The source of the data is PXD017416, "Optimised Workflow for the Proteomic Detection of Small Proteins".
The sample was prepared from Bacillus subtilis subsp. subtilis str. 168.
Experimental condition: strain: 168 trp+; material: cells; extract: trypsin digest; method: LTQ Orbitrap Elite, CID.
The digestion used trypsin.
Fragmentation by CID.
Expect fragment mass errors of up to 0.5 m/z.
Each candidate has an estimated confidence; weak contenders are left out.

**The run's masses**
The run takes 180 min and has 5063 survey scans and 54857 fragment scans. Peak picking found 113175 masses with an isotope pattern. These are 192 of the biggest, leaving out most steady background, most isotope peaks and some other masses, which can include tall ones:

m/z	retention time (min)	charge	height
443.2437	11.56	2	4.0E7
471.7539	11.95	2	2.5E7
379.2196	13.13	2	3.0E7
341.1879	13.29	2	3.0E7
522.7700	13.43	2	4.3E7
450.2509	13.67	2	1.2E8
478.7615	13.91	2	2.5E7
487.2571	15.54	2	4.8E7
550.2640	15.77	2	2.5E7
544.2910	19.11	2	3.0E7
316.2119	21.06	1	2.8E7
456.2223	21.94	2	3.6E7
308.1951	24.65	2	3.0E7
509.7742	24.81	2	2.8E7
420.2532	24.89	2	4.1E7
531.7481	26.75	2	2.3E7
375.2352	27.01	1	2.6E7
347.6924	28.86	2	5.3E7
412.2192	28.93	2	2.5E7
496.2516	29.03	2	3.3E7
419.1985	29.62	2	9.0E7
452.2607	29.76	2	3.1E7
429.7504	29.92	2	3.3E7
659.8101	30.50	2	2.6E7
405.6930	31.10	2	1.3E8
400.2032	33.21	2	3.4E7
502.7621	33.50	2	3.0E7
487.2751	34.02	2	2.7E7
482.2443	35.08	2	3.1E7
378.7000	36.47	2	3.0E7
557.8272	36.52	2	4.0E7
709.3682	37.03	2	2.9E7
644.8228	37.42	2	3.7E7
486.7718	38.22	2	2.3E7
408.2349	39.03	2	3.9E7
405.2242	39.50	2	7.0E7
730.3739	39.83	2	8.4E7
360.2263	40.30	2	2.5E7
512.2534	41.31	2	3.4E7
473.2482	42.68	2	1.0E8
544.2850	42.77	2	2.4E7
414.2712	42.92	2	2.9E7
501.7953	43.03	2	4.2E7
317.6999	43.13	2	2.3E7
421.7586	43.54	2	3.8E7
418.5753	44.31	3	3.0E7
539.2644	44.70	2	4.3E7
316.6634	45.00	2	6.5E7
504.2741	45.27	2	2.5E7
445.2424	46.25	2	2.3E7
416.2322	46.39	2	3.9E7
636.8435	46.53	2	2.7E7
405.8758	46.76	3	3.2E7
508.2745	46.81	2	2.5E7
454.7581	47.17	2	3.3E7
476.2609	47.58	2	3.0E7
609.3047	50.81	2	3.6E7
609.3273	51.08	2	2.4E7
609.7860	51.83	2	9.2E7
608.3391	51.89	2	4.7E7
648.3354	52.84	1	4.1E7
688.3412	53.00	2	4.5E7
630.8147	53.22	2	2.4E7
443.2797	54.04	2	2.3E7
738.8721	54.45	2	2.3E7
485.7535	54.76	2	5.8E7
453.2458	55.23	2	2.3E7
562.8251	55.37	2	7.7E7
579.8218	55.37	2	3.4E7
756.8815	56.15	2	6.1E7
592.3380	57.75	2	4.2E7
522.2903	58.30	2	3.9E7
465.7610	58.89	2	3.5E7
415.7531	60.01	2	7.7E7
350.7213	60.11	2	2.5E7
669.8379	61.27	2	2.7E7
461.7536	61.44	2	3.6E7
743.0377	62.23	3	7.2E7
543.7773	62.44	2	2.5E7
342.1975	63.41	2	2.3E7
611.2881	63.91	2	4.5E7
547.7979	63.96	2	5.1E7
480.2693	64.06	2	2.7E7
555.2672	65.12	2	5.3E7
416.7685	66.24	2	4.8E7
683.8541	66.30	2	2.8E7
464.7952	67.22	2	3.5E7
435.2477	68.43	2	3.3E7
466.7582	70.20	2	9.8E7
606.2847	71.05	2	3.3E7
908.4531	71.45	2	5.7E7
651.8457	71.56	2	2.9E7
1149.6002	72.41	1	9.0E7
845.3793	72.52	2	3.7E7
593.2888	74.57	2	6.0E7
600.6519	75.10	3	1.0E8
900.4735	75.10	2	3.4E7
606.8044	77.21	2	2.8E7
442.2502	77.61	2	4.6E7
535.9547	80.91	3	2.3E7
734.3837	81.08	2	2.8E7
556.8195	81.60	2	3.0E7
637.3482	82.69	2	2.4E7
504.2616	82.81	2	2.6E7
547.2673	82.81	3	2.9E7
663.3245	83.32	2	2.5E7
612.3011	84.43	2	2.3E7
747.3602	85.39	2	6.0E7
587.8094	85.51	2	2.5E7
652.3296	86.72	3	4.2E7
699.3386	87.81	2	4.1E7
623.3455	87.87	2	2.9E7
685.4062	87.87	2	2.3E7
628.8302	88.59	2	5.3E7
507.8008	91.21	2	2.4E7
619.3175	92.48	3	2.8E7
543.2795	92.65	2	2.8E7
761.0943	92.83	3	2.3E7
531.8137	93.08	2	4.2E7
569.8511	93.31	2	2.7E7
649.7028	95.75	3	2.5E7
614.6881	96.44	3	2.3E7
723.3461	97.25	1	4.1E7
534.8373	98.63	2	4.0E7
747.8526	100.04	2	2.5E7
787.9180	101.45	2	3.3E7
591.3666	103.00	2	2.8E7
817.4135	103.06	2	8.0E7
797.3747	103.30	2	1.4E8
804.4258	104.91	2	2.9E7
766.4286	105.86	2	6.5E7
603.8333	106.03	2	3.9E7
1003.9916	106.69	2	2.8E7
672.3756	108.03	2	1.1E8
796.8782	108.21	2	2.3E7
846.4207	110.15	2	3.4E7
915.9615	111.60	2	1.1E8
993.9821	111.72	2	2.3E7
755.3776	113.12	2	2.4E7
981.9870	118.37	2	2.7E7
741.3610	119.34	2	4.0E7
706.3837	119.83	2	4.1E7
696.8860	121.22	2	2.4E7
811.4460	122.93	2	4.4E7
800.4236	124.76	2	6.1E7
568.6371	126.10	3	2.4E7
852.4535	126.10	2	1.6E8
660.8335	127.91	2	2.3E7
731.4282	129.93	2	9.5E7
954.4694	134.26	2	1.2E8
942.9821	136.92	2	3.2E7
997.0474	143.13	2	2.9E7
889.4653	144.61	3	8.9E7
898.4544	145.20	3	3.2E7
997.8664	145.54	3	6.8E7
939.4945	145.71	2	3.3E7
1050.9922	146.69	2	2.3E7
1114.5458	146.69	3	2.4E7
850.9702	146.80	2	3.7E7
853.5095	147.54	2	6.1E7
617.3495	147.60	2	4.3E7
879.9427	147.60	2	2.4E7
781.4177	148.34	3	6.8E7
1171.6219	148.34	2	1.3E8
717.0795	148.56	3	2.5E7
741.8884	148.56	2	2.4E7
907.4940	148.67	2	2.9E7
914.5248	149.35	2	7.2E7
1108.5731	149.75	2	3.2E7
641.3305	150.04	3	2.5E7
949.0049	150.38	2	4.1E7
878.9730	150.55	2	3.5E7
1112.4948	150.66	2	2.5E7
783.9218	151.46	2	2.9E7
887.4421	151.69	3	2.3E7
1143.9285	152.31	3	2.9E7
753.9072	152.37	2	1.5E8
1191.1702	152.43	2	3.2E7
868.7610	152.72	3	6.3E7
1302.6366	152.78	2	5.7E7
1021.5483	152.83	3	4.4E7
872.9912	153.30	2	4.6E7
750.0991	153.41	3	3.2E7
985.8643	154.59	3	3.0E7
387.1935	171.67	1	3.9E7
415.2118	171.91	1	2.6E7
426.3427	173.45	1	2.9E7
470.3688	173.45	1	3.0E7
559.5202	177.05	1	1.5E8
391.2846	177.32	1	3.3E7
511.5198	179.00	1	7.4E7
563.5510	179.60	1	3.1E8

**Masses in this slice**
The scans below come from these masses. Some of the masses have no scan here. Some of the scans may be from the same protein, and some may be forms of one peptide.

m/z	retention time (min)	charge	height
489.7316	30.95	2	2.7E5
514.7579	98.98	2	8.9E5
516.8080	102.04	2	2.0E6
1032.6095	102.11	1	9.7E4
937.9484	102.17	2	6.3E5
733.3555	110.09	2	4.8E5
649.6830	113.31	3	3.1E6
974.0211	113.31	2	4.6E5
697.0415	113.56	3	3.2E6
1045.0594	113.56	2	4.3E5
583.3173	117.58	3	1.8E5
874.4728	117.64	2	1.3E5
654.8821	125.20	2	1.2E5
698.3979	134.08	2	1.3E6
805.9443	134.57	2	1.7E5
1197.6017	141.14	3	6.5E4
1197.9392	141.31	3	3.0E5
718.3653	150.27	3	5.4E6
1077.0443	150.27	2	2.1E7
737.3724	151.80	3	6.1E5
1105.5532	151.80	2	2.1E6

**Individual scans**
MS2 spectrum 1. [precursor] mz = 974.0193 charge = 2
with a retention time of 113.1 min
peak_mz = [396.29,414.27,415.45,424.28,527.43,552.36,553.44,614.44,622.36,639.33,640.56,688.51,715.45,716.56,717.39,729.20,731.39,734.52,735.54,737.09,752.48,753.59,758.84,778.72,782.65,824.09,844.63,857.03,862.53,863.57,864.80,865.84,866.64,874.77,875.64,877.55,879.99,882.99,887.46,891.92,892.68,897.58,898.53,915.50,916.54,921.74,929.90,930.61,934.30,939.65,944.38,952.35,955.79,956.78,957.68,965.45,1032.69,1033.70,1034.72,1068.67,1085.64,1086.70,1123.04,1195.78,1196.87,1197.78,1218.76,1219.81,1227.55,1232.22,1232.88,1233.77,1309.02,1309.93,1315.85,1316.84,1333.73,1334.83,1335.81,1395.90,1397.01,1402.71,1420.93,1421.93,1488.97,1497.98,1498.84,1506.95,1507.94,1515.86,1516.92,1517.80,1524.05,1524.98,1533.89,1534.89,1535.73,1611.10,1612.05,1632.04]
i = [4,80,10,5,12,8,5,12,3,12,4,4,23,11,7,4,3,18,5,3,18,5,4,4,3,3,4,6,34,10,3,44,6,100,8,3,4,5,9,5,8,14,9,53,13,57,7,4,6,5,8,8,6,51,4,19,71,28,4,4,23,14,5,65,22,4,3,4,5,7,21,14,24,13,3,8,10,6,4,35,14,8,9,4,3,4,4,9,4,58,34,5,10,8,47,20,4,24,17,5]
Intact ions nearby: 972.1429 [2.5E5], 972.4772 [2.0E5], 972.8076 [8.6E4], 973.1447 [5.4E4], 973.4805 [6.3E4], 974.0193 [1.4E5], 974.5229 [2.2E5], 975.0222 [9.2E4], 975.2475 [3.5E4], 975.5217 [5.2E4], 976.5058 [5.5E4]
Peak assignments: 414.27 (y4), 527.43 (y5 +I), 614.44 (y6 +S), 715.45 (y7 +T), 862.53 (y8 +F), 1032.69 (y10 +GL), 1195.78 (y11 +Y), 1309.02 (y12 +L), 1395.90 (y13 +S), 1524.05 (y14 +Q), 1611.10 (y15 +S), 874.77 (y16(2+) +H), 424.28 (b4), 552.36 (b5 +Q), 639.33 (b6 +S), 752.48 (b7 +L), 915.50 (b8 +Y), 1085.64 (b10 +GL), 1333.73 (b12 +FT), 1420.93 (b13 +S), 1533.89 (b14 +I), 1506.95 (y14-NH3), 622.36 (b6-NH3), 734.52 (b7-H2O), 897.58 (b8-H2O), 1068.67 (b10-NH3), 1315.85 (b12-H2O), 1402.71 (b13-H2O), 1515.86 (b14-H2O), 887.46 (a8), 965.45 (prec-H2O(2+)), 415.45 (y4 M+1), 716.56 (y7 M+1), 753.59 (b7 M+1), 863.57 (y8 M+1), 916.54 (b8 M+1), 1033.70 (y10 M+1), 1086.70 (b10 M+1), 1196.87 (y11 M+1), 1309.93 (y12 M+1), 1334.83 (b12 M+1), 1397.01 (y13 M+1), 1421.93 (b13 M+1), 1507.94 (y14-NH3 M+1), 1516.92 (b14-H2O M+1), 1524.98 (y14 M+1), 1534.89 (b14 M+1), 1612.05 (y15 M+1)
Rank 1: AQHSQSLYGLFTSIPGLK
Estimated probability: 99%
Not ruled out: n/a
Source protein: Acetoin:2,6-dichlorophenolindophenol oxidoreductase subunit beta (acoB, O34591)

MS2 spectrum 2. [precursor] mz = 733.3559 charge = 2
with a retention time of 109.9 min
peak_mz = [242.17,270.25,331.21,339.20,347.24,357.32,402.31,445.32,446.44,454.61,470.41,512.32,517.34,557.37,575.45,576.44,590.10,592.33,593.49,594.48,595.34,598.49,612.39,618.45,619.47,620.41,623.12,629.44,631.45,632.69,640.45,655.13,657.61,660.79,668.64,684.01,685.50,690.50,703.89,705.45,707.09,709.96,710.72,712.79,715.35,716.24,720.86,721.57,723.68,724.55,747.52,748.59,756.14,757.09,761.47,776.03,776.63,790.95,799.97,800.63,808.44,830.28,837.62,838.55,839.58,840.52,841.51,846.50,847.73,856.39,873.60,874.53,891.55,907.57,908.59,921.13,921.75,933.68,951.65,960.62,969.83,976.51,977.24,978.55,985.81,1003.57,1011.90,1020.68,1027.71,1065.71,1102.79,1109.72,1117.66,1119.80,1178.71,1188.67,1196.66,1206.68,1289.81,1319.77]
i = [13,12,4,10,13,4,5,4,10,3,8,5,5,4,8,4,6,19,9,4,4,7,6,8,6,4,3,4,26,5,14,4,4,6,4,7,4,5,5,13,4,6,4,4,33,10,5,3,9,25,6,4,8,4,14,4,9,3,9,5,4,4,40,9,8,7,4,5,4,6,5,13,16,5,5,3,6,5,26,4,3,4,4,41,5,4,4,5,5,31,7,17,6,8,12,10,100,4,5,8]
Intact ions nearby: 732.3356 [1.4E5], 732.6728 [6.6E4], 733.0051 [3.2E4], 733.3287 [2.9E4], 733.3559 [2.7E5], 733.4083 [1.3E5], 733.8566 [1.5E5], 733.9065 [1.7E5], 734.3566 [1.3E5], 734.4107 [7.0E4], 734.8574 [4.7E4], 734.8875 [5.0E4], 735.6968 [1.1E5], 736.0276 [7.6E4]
Peak assignments: 592.33 (y5), 705.45 (y6 +I), 776.63 (y7 +A), 891.55 (y8 +D), 446.44 (y8(2+)), 978.55 (y9 +S), 1109.72 (y10 +M), 1196.66 (y11 +S), 270.25 (b2 +(+57.02)-VI), 357.32 (b3 +S), 575.45 (b5 +MS), 690.50 (b6 +D), 761.47 (b7 +A), 874.53 (b8 +I), 1117.66 (b10 +NE), 1188.67 (b11 +A), 1319.77 (b12 +M), 873.60 (y8-H2O), 1178.71 (y11-H2O), 339.20 (b3-H2O), 470.41 (b4-H2O), 557.37 (b5-H2O), 242.17 (a2), 846.50 (a8), 724.55 (prec-H2O(2+)), 593.49 (y5 M+1)
Rank 1: (+57.02)-VISMSDAINEAMK
Estimated probability: 65%
Not ruled out: n/a
Source protein: Acetoin:2,6-dichlorophenolindophenol oxidoreductase subunit beta (acoB, O34591), if the peptide is right

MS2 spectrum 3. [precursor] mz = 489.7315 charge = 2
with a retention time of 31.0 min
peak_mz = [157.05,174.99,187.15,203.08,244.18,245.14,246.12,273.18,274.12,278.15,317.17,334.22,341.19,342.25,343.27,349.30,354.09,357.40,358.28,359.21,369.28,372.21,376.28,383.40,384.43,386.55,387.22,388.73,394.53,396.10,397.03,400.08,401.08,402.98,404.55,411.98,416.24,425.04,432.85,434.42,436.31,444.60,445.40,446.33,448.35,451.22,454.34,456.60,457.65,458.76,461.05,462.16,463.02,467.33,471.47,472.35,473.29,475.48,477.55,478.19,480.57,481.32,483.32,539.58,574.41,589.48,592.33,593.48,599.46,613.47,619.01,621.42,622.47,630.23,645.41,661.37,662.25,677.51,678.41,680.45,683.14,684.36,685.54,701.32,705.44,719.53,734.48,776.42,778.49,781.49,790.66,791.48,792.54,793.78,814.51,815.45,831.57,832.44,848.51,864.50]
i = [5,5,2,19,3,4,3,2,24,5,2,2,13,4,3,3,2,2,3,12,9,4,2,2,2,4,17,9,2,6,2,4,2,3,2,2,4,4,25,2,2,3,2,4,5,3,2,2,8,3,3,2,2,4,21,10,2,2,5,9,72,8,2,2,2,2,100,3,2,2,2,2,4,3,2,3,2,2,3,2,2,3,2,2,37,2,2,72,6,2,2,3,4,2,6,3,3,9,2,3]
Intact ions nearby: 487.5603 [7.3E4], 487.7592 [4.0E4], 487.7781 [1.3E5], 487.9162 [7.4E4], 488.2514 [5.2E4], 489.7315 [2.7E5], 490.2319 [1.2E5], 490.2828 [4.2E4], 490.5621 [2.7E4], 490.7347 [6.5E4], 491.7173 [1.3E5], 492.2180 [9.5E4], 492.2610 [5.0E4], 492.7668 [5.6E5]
Peak assignments: 278.15 (y2 +MK), 349.30 (y3 +A), 478.19 (y4 +E), 592.33 (y5 +N), 705.44 (y6 +I), 776.42 (y7 +A), 388.73 (y7(2+)), 203.08 (b2 +SD), 274.12 (b3 +A), 387.22 (b4 +I), 630.23 (b6 +NE), 701.32 (b7 +A), 832.44 (b8 +M), 369.28 (b4-H2O), 684.36 (b7-NH3), 359.21 (a4), 480.57 (prec-H2O(2+)), 593.48 (y5 M+1), 685.54 (b7-NH3 M+1)
Rank 1: SDAINEAMK
Estimated probability: 99%
Not ruled out: n/a
Source protein: Acetoin:2,6-dichlorophenolindophenol oxidoreductase subunit beta (acoB, O34591)

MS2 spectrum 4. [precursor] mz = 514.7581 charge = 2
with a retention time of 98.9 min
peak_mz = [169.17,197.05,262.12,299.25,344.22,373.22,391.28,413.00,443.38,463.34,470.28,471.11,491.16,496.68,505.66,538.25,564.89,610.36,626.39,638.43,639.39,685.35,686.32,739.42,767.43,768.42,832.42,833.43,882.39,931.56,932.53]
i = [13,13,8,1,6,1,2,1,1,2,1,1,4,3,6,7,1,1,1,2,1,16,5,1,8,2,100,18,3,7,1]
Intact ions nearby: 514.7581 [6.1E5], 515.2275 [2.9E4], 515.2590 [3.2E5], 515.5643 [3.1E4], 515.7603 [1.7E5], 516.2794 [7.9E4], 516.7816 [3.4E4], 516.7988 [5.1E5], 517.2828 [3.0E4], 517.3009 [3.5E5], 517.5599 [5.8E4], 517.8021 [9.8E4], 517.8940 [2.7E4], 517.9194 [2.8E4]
Peak assignments: 262.12 (y2 +DK), 538.25 (y4 +FE), 685.35 (y5 +F), 832.42 (y6 +F), 931.56 (y7 +V), 197.05 (b2 +PV), 344.22 (b3 +F), 491.16 (b4 +F), 767.43 (b6 +FE), 882.39 (b7 +D), 169.17 (a2), 463.34 (a4), 505.66 (prec-H2O(2+)), 686.32 (y5 M+1), 768.42 (b6 M+1), 833.43 (y6 M+1), 932.53 (y7 M+1)
Rank 1: PVFFFEDK
Estimated probability: 99%
Not ruled out: n/a
Source protein: Acetoin:2,6-dichlorophenolindophenol oxidoreductase subunit beta (acoB, O34591)

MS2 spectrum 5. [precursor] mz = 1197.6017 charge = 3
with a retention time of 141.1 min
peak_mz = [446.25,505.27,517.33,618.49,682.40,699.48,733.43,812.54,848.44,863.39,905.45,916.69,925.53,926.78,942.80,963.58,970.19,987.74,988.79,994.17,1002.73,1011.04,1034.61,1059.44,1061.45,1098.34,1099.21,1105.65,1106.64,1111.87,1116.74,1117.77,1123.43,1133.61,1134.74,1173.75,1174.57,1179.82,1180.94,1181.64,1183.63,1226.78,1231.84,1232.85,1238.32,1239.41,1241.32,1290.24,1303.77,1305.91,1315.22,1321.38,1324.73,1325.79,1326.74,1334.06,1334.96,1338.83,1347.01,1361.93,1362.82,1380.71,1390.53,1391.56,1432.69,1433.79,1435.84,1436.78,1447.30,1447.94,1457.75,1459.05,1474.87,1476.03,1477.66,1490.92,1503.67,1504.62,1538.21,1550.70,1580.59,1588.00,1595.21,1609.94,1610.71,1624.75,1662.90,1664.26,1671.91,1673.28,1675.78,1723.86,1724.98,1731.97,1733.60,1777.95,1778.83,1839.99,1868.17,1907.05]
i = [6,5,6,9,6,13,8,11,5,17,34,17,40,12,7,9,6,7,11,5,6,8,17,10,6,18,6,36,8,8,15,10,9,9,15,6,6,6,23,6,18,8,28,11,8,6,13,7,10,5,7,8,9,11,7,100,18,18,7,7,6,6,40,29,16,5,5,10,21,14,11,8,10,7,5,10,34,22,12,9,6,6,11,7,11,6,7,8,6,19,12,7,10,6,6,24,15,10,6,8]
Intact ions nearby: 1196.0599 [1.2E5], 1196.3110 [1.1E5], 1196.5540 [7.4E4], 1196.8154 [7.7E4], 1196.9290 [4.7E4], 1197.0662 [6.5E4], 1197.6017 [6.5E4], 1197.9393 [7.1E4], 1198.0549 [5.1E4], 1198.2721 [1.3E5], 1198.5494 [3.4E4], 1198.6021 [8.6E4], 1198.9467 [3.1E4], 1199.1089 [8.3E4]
Peak assignments: 517.33 (y5), 916.69 (y9), 987.74 (y10 +A), 1116.74 (y11 +E), 1231.84 (y12 +D), 1474.87 (y14 +QD), 1588.00 (y15 +L), 1724.98 (y16 +H), 1839.99 (y17 +D), 970.19 (y18(2+) +V), 1098.34 (y22(2+)), 1133.61 (y23(2+) +A), 1334.06 (y27(2+)), 1390.53 (y28(2+) +I), 1503.67 (y30(2+) +LL), 1609.94 (y32(2+) +NV), 1731.97 (y34(2+) +DE), 699.48 (b6), 812.54 (b7 +L), 925.53 (b8 +I), 1111.87 (b10 +GE), 1226.78 (b11 +D), 1325.79 (b12 +V), 1059.44 (b21(2+)), 1123.43 (b22(2+) +Q), 1180.94 (b23(2+) +D), 1238.32 (b24(2+) +D), 1538.21 (b30(2+)), 1457.75 (y14-NH3), 1324.73 (y27-H2O(2+)), 682.40 (b6-NH3), 1435.84 (b14-H2O), 1436.78 (b14-NH3), 1117.77 (y11 M+1), 1232.85 (y12 M+1), 1326.74 (b12 M+1), 1476.03 (y14 M+1)
Rank 1: KDENVLLIGEDVAGGAAVDHLQDDEAWGGVLGVTK
Estimated probability: 99%
Not ruled out: n/a
Source protein: Acetoin:2,6-dichlorophenolindophenol oxidoreductase subunit beta (acoB, O34591)

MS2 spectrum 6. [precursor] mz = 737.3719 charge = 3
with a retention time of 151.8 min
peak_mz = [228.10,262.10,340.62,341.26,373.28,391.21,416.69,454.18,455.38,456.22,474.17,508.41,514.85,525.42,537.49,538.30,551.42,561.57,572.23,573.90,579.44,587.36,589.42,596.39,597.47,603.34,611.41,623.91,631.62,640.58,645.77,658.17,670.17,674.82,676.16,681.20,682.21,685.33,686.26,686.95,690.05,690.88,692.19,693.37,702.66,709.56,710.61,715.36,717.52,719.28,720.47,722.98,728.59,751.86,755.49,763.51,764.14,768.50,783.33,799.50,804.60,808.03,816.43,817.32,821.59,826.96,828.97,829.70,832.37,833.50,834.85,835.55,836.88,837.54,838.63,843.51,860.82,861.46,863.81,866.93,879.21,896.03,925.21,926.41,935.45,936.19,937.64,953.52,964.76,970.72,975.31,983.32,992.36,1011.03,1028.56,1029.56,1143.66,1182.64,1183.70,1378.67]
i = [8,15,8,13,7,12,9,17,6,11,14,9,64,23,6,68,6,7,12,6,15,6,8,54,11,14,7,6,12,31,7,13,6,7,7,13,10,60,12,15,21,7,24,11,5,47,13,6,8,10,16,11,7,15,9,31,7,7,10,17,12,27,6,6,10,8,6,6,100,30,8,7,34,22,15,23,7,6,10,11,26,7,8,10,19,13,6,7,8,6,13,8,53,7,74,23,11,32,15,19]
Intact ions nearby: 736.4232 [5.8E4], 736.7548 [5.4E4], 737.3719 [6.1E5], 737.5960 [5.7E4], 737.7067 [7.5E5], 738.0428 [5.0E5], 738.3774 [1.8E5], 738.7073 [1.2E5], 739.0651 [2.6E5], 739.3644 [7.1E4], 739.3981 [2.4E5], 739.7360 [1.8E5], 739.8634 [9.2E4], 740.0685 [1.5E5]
Against scan 4, the neutral mass is about 1181.59 Da heavier. The peaks in common include scan 4's y2, y4, y5 and y6. Shifted by that mass: that scan's b2 to 1378.67 (b13 here).
Peak assignments: 262.10 (y2 +DK), 391.21 (y3 +E), 538.30 (y4 +F), 685.33 (y5 +F), 832.37 (y6 +F), 416.69 (y6(2+)), 1028.56 (y8 +PV), 514.85 (y8(2+)), 1143.66 (y9 +D), 572.23 (y9(2+)), 686.95 (y11(2+) +DN), 808.03 (y13(2+) +IE), 843.51 (y14(2+) +A), 879.21 (y15(2+) +A), 935.45 (y16(2+) +L), 992.36 (y17(2+) +L), 228.10 (b2 +(+57.02)-GL), 341.26 (b3 +L), 454.18 (b4 +L), 596.39 (b6 +AA), 709.56 (b7 +I), 953.52 (b9 +ED), 1182.64 (b11 +ND), 640.58 (b12(2+) +P), 1378.67 (b13 +V), 690.05 (b13(2+)), 763.51 (b14(2+) +F), 836.88 (b15(2+) +F), 975.31 (b17(2+) +FE), 373.28 (y3-H2O), 525.42 (b5 or b10-H2O(2+)), 597.47 (b6 M+1), 686.26 (y5 M+1), 710.61 (b7 M+1), 833.50 (y6 M+1), 1029.56 (y8 M+1), 1183.70 (b11 M+1)
Rank 1: (+57.02)-GLLLAAIEDNDPVFFFEDK
Estimated probability: 70%
Not ruled out: n/a
Source protein: Acetoin:2,6-dichlorophenolindophenol oxidoreductase subunit beta (acoB, O34591), if the peptide is right

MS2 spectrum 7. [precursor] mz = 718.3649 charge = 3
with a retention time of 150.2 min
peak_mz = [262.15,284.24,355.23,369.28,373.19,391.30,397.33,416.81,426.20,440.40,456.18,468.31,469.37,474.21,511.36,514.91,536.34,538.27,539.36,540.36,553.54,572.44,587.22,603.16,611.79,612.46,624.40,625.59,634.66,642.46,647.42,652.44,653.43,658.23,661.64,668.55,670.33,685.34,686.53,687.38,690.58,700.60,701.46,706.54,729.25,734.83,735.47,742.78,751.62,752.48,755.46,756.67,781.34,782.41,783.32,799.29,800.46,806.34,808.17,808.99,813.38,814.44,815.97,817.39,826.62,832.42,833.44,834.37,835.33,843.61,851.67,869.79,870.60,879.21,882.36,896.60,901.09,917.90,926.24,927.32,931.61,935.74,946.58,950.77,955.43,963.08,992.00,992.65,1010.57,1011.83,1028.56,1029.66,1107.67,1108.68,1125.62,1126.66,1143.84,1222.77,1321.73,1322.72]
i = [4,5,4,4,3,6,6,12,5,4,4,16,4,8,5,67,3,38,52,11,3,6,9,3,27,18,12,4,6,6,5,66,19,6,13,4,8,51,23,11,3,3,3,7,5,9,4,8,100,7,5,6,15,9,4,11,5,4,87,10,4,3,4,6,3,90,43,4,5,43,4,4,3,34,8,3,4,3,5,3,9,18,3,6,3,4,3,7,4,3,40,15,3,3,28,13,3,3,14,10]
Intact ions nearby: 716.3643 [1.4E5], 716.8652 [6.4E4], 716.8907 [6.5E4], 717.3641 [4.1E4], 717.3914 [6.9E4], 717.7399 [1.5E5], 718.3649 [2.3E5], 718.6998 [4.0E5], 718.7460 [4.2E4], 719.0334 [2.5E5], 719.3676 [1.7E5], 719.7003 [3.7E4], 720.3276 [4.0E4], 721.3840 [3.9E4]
Compared with scan 4, this peptide measures about 1124.57 Da heavier. Recurring here: scan 4's y2, y4, y5, y6 and y7. Moved by the same mass: that scan's b2 to 1321.73 (b13 here).
Peak assignments: 262.15 (y2 +DK), 538.27 (y4 +FE), 685.34 (y5 +F), 832.42 (y6 +F), 416.81 (y6(2+)), 931.61 (y7 +V), 1028.56 (y8 +P), 514.91 (y8(2+)), 572.44 (y9(2+) +D), 751.62 (y12(2+) +EDN), 808.17 (y13(2+) +I), 843.61 (y14(2+) +A), 879.21 (y15(2+) +A), 935.74 (y16(2+) +L), 992.00 (y17(2+) +L), 284.24 (b3 +GLL), 397.33 (b4 +L), 468.31 (b5 +A), 539.36 (b6 +A), 652.44 (b7 +I), 896.60 (b9 +ED), 1010.57 (b10 +N), 1125.62 (b11 +D), 1222.77 (b12 +P), 611.79 (b12(2+)), 1321.73 (b13 +V), 661.64 (b13(2+)), 734.83 (b14(2+) +F), 946.58 (b17(2+) +FFE), 373.19 (y3-H2O), 742.78 (y12-NH3(2+) or y12-H2O(2+)), 469.37 (b5 M+1), 540.36 (b6 M+1), 653.43 (b7 M+1), 686.53 (y5 M+1), 833.44 (y6 M+1), 1029.66 (y8 M+1), 1126.66 (b11 M+1), 1322.72 (b13 M+1)
Rank 1: GLLLAAIEDNDPVFFFEDK
Estimated probability: 99%
Not ruled out: n/a
Source protein: Acetoin:2,6-dichlorophenolindophenol oxidoreductase subunit beta (acoB, O34591)

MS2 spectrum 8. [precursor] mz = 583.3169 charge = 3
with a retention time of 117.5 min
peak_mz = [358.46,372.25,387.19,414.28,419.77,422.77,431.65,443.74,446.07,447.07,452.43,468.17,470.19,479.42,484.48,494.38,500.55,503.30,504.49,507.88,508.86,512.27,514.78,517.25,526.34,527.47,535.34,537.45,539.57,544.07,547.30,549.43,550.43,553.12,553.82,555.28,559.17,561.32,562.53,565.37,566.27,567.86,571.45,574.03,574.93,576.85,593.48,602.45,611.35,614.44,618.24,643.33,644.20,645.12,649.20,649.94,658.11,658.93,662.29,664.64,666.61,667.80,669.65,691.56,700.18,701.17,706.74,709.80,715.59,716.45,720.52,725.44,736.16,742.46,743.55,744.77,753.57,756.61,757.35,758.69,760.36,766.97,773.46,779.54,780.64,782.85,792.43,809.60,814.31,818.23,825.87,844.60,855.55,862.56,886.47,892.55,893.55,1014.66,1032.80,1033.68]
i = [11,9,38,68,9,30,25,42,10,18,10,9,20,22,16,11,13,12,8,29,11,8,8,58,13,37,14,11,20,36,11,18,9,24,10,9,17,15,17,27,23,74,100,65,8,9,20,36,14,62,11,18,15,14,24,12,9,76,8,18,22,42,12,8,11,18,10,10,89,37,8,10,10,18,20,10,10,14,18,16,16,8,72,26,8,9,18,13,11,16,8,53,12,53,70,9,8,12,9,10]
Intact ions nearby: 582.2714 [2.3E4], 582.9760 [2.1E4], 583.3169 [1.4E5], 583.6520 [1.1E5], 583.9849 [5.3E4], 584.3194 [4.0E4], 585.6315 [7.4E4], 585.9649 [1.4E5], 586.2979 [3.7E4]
Against scan 1, this peptide measures about 199.10 Da lighter. Shared peaks include scan 1's y4, y5, y6, y7 and y8. Moved by the same mass: that scan's b10 to 886.47 (b8 here).
Peak assignments: 414.28 (y4), 527.47 (y5 +I), 614.44 (y6 +S), 715.59 (y7 +T), 862.56 (y8 +F), 773.46 (b7), 387.19 (b7(2+)), 886.47 (b8 +L), 443.74 (b8(2+)), 1033.68 (b9 +F), 567.86 (b10(2+) +T), 611.35 (b11(2+) +S), 667.80 (b12(2+) +I), 535.34 (b5-H2O), 517.25 (b9(2+) or y10(2+))
Rank 1: HSQSLYGLFTSIPGLK
Estimated probability: 99%
Not ruled out: n/a
Source protein: Acetoin:2,6-dichlorophenolindophenol oxidoreductase subunit beta (acoB, O34591)

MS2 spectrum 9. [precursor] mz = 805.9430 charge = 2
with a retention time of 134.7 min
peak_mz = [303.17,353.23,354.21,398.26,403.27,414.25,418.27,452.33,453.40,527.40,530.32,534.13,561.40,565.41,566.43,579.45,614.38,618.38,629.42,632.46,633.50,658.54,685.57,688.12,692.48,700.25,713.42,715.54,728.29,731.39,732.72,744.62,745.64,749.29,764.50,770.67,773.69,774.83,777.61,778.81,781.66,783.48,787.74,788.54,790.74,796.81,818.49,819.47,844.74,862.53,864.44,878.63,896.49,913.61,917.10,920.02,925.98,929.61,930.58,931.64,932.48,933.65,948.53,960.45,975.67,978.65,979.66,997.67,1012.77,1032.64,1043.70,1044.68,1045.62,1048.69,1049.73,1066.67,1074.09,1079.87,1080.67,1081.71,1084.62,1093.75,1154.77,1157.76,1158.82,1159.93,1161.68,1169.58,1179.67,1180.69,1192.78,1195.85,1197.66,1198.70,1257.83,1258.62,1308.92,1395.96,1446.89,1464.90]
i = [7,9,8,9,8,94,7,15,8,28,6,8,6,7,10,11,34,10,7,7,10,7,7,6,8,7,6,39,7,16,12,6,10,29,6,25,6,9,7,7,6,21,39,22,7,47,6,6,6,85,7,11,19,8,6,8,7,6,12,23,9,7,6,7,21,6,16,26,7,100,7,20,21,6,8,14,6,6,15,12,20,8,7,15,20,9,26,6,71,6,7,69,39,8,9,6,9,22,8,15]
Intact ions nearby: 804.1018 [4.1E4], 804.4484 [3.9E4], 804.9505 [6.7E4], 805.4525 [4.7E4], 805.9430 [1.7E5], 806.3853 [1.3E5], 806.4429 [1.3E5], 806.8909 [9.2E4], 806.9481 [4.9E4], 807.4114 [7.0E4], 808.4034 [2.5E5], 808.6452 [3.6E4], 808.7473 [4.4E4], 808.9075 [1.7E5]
Against scan 8, the neutral mass is about 137.06 Da lighter. The peaks in common include that scan's y4, y5, y6, y7 and y8. Moved by the same mass: scan 8's b8 to 749.29 (b7 here), b9 to 896.49 (b8 here).
Peak assignments: 414.25 (y4), 527.40 (y5 +I), 614.38 (y6 +S), 715.54 (y7 +T), 862.53 (y8 +F), 975.67 (y9 +L), 1032.64 (y10 +G), 1195.85 (y11 +Y), 1308.92 (y12 +L), 1395.96 (y13 +S), 303.17 (b3 +SQS), 579.45 (b5 +LY), 749.29 (b7 +GL), 896.49 (b8 +F), 997.67 (b9 +T), 1084.62 (b10 +S), 1197.66 (b11 +I), 1464.90 (b14 +PGL), 398.26 (b4-H2O), 561.40 (b5-H2O), 618.38 (b6-H2O), 731.39 (b7-H2O), 878.63 (b8-H2O), 979.66 (b9-H2O), 1066.67 (b10-H2O), 1179.67 (b11-H2O), 1446.89 (b14-H2O), 796.81 (prec-H2O(2+)), 1198.70 (b11 M+1)
Rank 1: SQSLYGLFTSIPGLK
Estimated probability: 99%
Not ruled out: n/a
Source protein: Acetoin:2,6-dichlorophenolindophenol oxidoreductase subunit beta (acoB, O34591)

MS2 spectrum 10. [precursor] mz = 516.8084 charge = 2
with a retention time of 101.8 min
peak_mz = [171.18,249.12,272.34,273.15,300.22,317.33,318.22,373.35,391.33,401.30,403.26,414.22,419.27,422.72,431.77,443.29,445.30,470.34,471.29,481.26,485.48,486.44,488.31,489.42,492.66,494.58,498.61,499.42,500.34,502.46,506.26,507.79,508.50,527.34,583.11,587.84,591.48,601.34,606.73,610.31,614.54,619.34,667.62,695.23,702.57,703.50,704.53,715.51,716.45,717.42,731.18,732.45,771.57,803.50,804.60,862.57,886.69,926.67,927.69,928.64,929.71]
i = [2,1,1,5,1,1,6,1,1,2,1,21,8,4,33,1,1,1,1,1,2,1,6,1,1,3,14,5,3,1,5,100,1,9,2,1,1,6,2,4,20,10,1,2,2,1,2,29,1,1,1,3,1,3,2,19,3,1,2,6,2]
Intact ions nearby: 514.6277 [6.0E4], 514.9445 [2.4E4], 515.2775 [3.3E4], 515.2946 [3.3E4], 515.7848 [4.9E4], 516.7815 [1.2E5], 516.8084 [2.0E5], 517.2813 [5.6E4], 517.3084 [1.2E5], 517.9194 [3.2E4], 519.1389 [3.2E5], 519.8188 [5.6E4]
Compared with scan 9, this peptide measures about 578.27 Da lighter. Recurring here: that scan's y4, y5, y6, y7 and y8. Shifted by that mass: that scan's b8 to 318.22 (b3 here), b9 to 419.27 (b4 here), b10 to 506.26 (b5 here), b11 to 619.34 (b6 here), b14 to 886.69 (b9 here).
Peak assignments: 414.22 (y4), 527.34 (y5 +I), 614.54 (y6 +S), 715.51 (y7 +T), 862.57 (y8 +F), 431.77 (y8(2+)), 318.22 (b3 +GLF), 419.27 (b4 +T), 506.26 (b5 +S), 619.34 (b6 +I), 886.69 (b9 +PGL), 601.34 (b6-H2O), 507.79 (prec-H2O(2+))
Rank 1: GLFTSIPGLK
Estimated probability: 99%
Not ruled out: n/a
Source protein: Acetoin:2,6-dichlorophenolindophenol oxidoreductase subunit beta (acoB, O34591)

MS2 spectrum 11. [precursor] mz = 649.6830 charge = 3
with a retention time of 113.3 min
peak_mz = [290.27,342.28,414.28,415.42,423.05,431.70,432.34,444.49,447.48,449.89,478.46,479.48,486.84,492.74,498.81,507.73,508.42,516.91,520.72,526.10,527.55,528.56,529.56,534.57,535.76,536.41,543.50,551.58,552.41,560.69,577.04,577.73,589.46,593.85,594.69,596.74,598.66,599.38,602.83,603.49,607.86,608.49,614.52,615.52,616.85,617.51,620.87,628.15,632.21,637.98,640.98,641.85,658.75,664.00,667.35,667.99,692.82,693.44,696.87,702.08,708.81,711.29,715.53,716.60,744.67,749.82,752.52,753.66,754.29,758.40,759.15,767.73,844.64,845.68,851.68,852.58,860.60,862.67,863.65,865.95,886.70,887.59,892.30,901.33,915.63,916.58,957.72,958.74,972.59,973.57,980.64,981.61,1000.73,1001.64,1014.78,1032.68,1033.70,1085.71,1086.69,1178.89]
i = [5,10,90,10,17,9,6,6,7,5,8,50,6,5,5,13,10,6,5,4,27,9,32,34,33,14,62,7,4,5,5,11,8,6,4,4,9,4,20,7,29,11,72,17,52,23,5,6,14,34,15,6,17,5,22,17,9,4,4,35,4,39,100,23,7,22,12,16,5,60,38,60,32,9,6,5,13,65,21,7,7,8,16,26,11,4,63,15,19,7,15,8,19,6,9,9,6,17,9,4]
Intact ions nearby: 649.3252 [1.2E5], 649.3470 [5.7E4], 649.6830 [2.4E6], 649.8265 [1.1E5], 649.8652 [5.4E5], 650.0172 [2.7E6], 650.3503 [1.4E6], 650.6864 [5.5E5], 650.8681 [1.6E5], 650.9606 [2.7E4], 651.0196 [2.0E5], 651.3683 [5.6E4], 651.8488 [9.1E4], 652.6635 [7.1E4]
Same neutral mass as scan 1, at another charge and at about the same time. Shared peaks include scan 1's b8, b10, y4, y5, y6, y7, y8 and y10.
Peak assignments: 414.28 (y4), 527.55 (y5 +I), 614.52 (y6 +S), 715.53 (y7 +T), 862.67 (y8 +F), 1032.68 (y10 +GL), 516.91 (y10(2+)), 598.66 (y11(2+) +Y), 752.52 (b7), 915.63 (b8 +Y), 972.59 (b9 +G), 486.84 (b9(2+)), 1085.71 (b10 +L), 543.50 (b10(2+)), 616.85 (b11(2+) +F), 667.35 (b12(2+) +T), 711.29 (b13(2+) +S), 767.73 (b14(2+) +I), 844.64 (b16(2+) +PG), 901.33 (b17(2+) +L), 702.08 (b13-H2O(2+)), 892.30 (b17-H2O(2+)), 887.59 (a8), 415.42 (y4 M+1), 528.56 (y5 M+1), 615.52 (y6 M+1), 716.60 (y7 M+1), 863.65 (y8 M+1), 916.58 (b8 M+1), 973.57 (b9 M+1), 1033.70 (y10 M+1), 1086.69 (b10 M+1)
Rank 1: AQHSQSLYGLFTSIPGLK
Estimated probability: 99%
Not ruled out: n/a
Source protein: Acetoin:2,6-dichlorophenolindophenol oxidoreductase subunit beta (acoB, O34591)

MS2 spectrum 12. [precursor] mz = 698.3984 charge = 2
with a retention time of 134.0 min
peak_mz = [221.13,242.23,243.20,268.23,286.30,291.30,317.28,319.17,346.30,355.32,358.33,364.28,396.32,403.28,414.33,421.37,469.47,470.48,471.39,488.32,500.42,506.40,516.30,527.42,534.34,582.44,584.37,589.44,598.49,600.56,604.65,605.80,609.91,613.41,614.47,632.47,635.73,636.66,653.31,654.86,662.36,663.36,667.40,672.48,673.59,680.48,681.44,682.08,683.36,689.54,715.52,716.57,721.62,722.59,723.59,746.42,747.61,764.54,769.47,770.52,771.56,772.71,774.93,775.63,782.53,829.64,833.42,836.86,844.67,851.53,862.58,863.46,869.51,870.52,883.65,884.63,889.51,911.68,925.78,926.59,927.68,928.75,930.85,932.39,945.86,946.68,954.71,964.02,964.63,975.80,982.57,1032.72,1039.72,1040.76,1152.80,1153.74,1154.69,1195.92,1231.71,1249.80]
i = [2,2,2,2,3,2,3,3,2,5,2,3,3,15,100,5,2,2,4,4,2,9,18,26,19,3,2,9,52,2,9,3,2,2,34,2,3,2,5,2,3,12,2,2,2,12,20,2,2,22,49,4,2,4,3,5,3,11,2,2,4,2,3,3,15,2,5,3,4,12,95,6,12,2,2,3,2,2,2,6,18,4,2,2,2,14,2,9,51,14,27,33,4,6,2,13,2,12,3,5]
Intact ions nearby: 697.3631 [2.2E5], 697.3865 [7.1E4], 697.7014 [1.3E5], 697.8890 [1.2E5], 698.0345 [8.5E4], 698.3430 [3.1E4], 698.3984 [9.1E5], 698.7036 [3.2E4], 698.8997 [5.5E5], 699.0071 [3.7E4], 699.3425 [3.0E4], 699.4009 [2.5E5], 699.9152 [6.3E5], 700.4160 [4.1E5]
Compared with scan 9, this peptide measures about 215.09 Da lighter. The peaks in common include that scan's y4, y5, y6, y7, y8, y9, y10 and y11. Shifted by that mass: scan 9's b5 to 364.28 (b3 here), b7 to 534.34 (b5 here), b8 to 681.44 (b6 here), b9 to 782.53 (b7 here), b10 to 869.51 (b8 here).
Peak assignments: 317.28 (y3 +GLK), 414.33 (y4 +P), 527.42 (y5 +I), 614.47 (y6 +S), 715.52 (y7 +T), 862.58 (y8 +F), 975.80 (y9 +L), 1032.72 (y10 +G), 1195.92 (y11 +Y), 598.49 (y11(2+)), 364.28 (b3 +SLY), 421.37 (b4 +G), 534.34 (b5 +L), 681.44 (b6 +F), 782.53 (b7 +T), 869.51 (b8 +S), 982.57 (b9 +I), 1249.80 (b12 +PGL), 242.23 (y2-H2O), 396.32 (y4-H2O), 589.44 (y11-H2O(2+)), 346.30 (b3-H2O), 403.28 (b4-H2O), 516.30 (b5-H2O), 663.36 (b6-H2O), 764.54 (b7-H2O), 851.53 (b8-H2O), 964.63 (b9-H2O), 1231.71 (b12-H2O), 506.40 (a5), 689.54 (prec-H2O(2+)), 716.57 (y7 M+1), 863.46 (y8 M+1), 870.52 (b8 M+1)
Rank 1: SLYGLFTSIPGLK
Estimated probability: 99%
Not ruled out: n/a
Source protein: Acetoin:2,6-dichlorophenolindophenol oxidoreductase subunit beta (acoB, O34591)

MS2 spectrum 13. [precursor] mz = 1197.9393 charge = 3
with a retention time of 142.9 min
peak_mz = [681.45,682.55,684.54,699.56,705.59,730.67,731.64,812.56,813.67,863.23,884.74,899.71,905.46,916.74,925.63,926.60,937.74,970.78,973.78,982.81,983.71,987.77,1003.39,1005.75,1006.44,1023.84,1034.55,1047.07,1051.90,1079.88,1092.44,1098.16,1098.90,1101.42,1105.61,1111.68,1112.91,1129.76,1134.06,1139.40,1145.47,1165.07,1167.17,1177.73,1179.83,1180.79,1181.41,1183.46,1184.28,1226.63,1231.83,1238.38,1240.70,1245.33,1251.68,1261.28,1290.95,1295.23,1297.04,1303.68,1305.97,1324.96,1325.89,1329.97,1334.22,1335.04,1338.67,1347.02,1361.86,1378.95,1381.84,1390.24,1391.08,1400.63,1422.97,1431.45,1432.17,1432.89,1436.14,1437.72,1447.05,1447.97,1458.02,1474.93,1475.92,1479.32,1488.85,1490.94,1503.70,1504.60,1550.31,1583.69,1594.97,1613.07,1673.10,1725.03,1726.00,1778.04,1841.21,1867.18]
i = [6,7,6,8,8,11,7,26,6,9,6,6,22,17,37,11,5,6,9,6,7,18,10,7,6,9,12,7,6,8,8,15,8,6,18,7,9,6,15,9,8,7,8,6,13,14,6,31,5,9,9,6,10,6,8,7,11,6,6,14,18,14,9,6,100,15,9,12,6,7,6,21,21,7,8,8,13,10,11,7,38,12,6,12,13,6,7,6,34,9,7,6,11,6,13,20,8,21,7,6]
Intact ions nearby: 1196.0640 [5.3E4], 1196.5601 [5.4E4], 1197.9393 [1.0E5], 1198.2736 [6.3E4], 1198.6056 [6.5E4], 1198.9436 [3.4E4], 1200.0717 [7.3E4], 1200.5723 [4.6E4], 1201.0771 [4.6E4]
Compared with scan 5, the neutral mass is about 1.01 Da heavier. The peaks in common include that scan's b8, b10, b23(2+), y9, y10, y12, y27(2+) and y30(2+).
Peak assignments: 730.67 (y8), 916.74 (y9 +W), 987.77 (y10 +A), 1231.83 (y12 +DE), 1475.92 (y14 +Q(+0.98)D), 1726.00 (y16 +HL), 1098.90 (y22(2+)), 1183.46 (y24(2+) +VA), 1305.97 (y26(2+) +ED), 1334.22 (y27(2+) +G), 1391.08 (y28(2+) +I), 1447.05 (y29(2+) +L), 1503.70 (y30(2+) +L), 699.56 (b6), 812.56 (b7 +L), 925.63 (b8 +I), 982.81 (b9 +G), 1111.68 (b10 +E), 1867.18 (b19), 1181.41 (b23(2+)), 1338.67 (b26(2+) +DEA), 1432.17 (b27(2+) +W), 1488.85 (b29(2+) +GG), 1594.97 (b31(2+) +VL), 1673.10 (b33(2+) +GV), 899.71 (y9-NH3), 681.45 (b6-H2O), 682.55 (b6-NH3), 1378.95 (b13-H2O), 813.67 (b7 M+1), 926.60 (b8 M+1)
Rank 1: KDENVLLIGEDVAGGAAVDHLQ(+0.98)DDEAWGGVLGVTK
Estimated probability: 70%
Not ruled out: n/a
Source protein: Acetoin:2,6-dichlorophenolindophenol oxidoreductase subunit beta (acoB, O34591), if the peptide is right

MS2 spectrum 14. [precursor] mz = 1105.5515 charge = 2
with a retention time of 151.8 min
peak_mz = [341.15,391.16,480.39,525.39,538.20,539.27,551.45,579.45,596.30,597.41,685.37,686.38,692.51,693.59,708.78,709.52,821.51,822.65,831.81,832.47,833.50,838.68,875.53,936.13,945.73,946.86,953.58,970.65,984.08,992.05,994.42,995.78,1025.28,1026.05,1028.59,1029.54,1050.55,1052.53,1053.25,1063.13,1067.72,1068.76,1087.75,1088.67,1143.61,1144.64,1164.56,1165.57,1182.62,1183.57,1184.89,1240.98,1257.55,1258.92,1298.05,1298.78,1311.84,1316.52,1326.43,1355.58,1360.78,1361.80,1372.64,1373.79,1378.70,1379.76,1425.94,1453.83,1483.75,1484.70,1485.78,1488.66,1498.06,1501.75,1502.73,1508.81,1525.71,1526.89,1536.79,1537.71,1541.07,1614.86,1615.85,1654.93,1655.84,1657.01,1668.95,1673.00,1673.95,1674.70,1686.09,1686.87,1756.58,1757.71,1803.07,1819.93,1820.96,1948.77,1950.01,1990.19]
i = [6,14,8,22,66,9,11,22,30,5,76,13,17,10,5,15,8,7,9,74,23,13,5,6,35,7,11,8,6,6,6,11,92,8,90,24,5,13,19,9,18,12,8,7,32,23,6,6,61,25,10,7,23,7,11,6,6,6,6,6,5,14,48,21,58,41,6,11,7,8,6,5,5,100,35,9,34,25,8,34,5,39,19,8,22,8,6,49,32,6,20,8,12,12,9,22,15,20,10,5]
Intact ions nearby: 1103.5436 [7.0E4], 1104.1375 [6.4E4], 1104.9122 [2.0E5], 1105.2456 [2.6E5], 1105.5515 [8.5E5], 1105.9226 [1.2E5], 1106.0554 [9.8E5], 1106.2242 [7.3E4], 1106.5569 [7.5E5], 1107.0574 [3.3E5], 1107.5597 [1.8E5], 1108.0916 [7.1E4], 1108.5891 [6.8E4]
Peak assignments: 391.16 (y3 +EDK), 538.20 (y4 +F), 685.37 (y5 +F), 832.47 (y6 +F), 1028.59 (y8 +PV), 1143.61 (y9 +D), 1257.55 (y10 +N), 1372.64 (y11 +D), 1501.75 (y12 +E), 1614.86 (y13 +I), 992.05 (y17(2+)), 341.15 (b3 +(+57.02)-GLL), 525.39 (b5 +LA), 596.30 (b6 +A), 709.52 (b7 +I), 838.68 (b8 +E), 953.58 (b9 +D), 1067.72 (b10 +N), 1182.62 (b11 +D), 1378.70 (b13 +PV), 1525.71 (b14 +F), 1673.00 (b15 +F), 1819.93 (b16 +F), 1948.77 (b17 +E), 1355.58 (y11-NH3), 1483.75 (y12-H2O), 1484.70 (y12-NH3), 821.51 (b8-NH3), 1050.55 (b10-NH3), 1164.56 (b11-H2O), 1165.57 (b11-NH3), 1360.78 (b13-H2O), 1361.80 (b13-NH3), 1508.81 (b14-NH3), 1654.93 (b15-H2O), 1655.84 (b15-NH3), 1803.07 (b16-NH3), 539.27 (y4 M+1), 597.41 (b6 M+1), 686.38 (y5 M+1), 833.50 (y6 M+1), 1029.54 (y8 M+1), 1068.76 (b10 M+1), 1144.64 (y9 M+1), 1183.57 (b11 M+1), 1373.79 (y11 M+1), 1379.76 (b13 M+1), 1485.78 (y12-NH3 M+1), 1502.73 (y12 M+1), 1526.89 (b14 M+1), 1615.85 (y13 M+1), 1657.01 (b15-NH3 M+1), 1673.95 (b15 M+1), 1820.96 (b16 M+1)
Rank 1: (+57.02)-GLLLAAIEDNDPVFFFEDK
Estimated probability: 40%
Not ruled out: n/a
Source protein: Acetoin:2,6-dichlorophenolindophenol oxidoreductase subunit beta (acoB, O34591), if the peptide is right

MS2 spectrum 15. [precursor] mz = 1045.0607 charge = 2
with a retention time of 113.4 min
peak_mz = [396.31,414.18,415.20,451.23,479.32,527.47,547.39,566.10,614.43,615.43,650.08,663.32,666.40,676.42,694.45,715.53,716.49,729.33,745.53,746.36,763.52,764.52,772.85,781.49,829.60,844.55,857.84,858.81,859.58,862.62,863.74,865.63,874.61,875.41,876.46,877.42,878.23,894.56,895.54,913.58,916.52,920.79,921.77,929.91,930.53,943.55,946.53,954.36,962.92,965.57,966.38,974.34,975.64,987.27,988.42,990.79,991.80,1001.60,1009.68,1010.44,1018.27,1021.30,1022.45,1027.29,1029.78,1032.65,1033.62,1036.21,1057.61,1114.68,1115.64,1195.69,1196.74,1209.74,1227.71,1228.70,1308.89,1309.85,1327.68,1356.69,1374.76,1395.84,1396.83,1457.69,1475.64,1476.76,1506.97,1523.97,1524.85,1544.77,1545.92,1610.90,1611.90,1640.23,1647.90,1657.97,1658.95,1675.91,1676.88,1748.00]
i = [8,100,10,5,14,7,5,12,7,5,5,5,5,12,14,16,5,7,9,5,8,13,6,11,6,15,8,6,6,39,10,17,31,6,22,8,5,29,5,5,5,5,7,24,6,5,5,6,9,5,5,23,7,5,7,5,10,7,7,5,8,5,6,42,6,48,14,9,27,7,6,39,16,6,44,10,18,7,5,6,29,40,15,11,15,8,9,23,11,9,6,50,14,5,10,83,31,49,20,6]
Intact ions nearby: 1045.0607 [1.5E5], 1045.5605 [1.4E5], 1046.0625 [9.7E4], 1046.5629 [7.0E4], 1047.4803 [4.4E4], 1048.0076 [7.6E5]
Against scan 11, the neutral mass is about 142.08 Da heavier. Recurring here: that scan's y4, y5, y6, y7, y8 and y10. Moved by the same mass: scan 11's b7 to 894.56 (b9 here), b8 to 1057.61 (b10 here), b9 to 1114.68 (b11 here), b10 to 1227.71 (b12 here).
Peak assignments: 414.18 (y4), 527.47 (y5 +I), 614.43 (y6 +S), 715.53 (y7 +T), 862.62 (y8 +F), 975.64 (y9 +L), 1032.65 (y10 +G), 1195.69 (y11 +Y), 1308.89 (y12 +L), 1395.84 (y13 +S), 1523.97 (y14 +Q), 1610.90 (y15 +S), 1748.00 (y16 +H), 874.61 (y16(2+)), 974.34 (y18(2+) +AQ), 1009.68 (y19(2+) +A), 479.32 (b5), 694.45 (b7 +SQ), 781.49 (b8 +S), 894.56 (b9 +L), 1057.61 (b10 +Y), 1114.68 (b11 +G), 1227.71 (b12 +L), 1374.76 (b13 +F), 1675.91 (b16 +TSI), 396.31 (y4-H2O), 844.55 (y8-H2O), 1506.97 (y14-NH3), 865.63 (y16-H2O(2+)), 676.42 (b7-H2O), 763.52 (b8-H2O), 764.52 (b8-NH3), 876.46 (b9-H2O), 1209.74 (b12-H2O), 1356.69 (b13-H2O), 1544.77 (b15-H2O), 1657.97 (b16-H2O), 451.23 (a5), 666.40 (a7), 1647.90 (a16), 1036.21 (prec-H2O(2+)), 415.20 (y4 M+1), 716.49 (y7 M+1), 863.74 (y8 M+1), 895.54 (b9 M+1), 1033.62 (y10 M+1), 1115.64 (b11 M+1), 1196.74 (y11 M+1), 1228.70 (b12 M+1), 1309.85 (y12 M+1), 1396.83 (y13 M+1), 1524.85 (y14 M+1), 1611.90 (y15 M+1), 1658.95 (b16-H2O M+1), 1676.88 (b16 M+1)
Rank 1: AAAQHSQSLYGLFTSIPGLK
Estimated probability: 99%
Not ruled out: n/a
Source protein: Acetoin:2,6-dichlorophenolindophenol oxidoreductase subunit beta (acoB, O34591)

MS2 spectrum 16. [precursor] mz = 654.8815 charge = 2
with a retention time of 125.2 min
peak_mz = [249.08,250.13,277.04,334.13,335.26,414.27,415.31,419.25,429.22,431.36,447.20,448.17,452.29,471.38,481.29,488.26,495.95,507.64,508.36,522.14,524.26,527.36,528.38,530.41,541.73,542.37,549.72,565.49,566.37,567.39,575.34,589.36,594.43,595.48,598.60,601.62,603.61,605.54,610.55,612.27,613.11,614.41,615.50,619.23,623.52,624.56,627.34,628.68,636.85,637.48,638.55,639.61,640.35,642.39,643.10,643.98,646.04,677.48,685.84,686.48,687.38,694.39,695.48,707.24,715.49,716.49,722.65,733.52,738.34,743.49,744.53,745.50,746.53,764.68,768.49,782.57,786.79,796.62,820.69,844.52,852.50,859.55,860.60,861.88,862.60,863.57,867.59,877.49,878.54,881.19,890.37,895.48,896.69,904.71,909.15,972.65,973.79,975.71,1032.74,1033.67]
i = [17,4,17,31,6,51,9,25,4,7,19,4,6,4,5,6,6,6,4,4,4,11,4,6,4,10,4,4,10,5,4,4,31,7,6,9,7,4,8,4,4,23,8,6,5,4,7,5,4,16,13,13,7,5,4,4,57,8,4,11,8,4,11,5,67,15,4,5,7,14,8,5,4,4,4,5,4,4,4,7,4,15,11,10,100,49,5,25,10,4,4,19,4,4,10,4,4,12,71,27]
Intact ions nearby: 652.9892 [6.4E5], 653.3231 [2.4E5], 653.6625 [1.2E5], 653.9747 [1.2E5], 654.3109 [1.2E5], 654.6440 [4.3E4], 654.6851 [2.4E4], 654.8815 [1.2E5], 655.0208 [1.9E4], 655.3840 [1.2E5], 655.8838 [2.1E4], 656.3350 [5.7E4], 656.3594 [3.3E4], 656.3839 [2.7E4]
Relative to scan 12, this peptide measures about 87.03 Da lighter. Recurring here: that scan's y4, y5, y6, y7, y8, y9 and y10. Moved by the same mass: scan 12's b3 to 277.04 (b2 here), b4 to 334.13 (b3 here), b5 to 447.20 (b4 here), b6 to 594.43 (b5 here), b7 to 695.48 (b6 here).
Peak assignments: 414.27 (y4), 527.36 (y5 +I), 614.41 (y6 +S), 715.49 (y7 +T), 862.60 (y8 +F), 975.71 (y9 +L), 1032.74 (y10 +G), 277.04 (b2 +LY), 334.13 (b3 +G), 447.20 (b4 +L), 594.43 (b5 +F), 695.48 (b6 +T), 782.57 (b7 +S), 895.48 (b8 +I), 844.52 (y8-H2O), 429.22 (b4-H2O), 677.48 (b6-H2O), 877.49 (b8-H2O), 249.08 (a2), 419.25 (a4), 566.37 (a5), 646.04 (prec-H2O(2+)), 415.31 (y4 M+1), 448.17 (b4 M+1), 528.38 (y5 M+1), 595.48 (b5 M+1), 615.50 (y6 M+1), 716.49 (y7 M+1), 863.57 (y8 M+1), 878.54 (b8-H2O M+1), 1033.67 (y10 M+1)
Rank 1: LYGLFTSIPGLK
Estimated probability: 99%
Not ruled out: n/a
Source protein: Acetoin:2,6-dichlorophenolindophenol oxidoreductase subunit beta (acoB, O34591)

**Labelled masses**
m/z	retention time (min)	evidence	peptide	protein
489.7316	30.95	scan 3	SDAINEAMK	acoB
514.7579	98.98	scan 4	PVFFFEDK	acoB
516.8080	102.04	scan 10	GLFTSIPGLK	acoB
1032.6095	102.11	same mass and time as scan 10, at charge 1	GLFTSIPGLK	acoB
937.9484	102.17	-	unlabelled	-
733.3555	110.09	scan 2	(+57.02)-VISMSDAINEAMK (uncertain)	acoB, if the peptide is right
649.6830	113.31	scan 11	AQHSQSLYGLFTSIPGLK	acoB
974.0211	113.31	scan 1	AQHSQSLYGLFTSIPGLK	acoB
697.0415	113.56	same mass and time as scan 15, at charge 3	AAAQHSQSLYGLFTSIPGLK	acoB
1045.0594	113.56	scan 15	AAAQHSQSLYGLFTSIPGLK	acoB
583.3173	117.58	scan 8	HSQSLYGLFTSIPGLK	acoB
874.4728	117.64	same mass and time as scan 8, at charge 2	HSQSLYGLFTSIPGLK	acoB
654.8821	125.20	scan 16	LYGLFTSIPGLK	acoB
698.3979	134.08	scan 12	SLYGLFTSIPGLK	acoB
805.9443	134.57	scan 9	SQSLYGLFTSIPGLK	acoB
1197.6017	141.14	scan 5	KDENVLLIGEDVAGGAAVDHLQDDEAWGGVLGVTK	acoB
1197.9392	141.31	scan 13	KDENVLLIGEDVAGGAAVDHLQ(+0.98)DDEAWGGVLGVTK (uncertain)	acoB, if the peptide is right
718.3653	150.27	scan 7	GLLLAAIEDNDPVFFFEDK	acoB
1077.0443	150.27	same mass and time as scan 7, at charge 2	GLLLAAIEDNDPVFFFEDK	acoB
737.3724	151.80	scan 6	(+57.02)-GLLLAAIEDNDPVFFFEDK (uncertain)	acoB, if the peptide is right
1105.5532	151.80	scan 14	(+57.02)-GLLLAAIEDNDPVFFFEDK (only a guess)	acoB, if the peptide is right

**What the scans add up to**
- Scans 1, 3, 4, 5, 7, 8, 9, 10, 11, 12, 15 and 16: 11 peptides of Acetoin:2,6-dichlorophenolindophenol oxidoreductase subunit beta (acoB, O34591). These scans cover residues 8-16, 21-55, 138-157 and 169-187 of its 342 residues. Scans 2, 6, 13 and 14 may belong here too.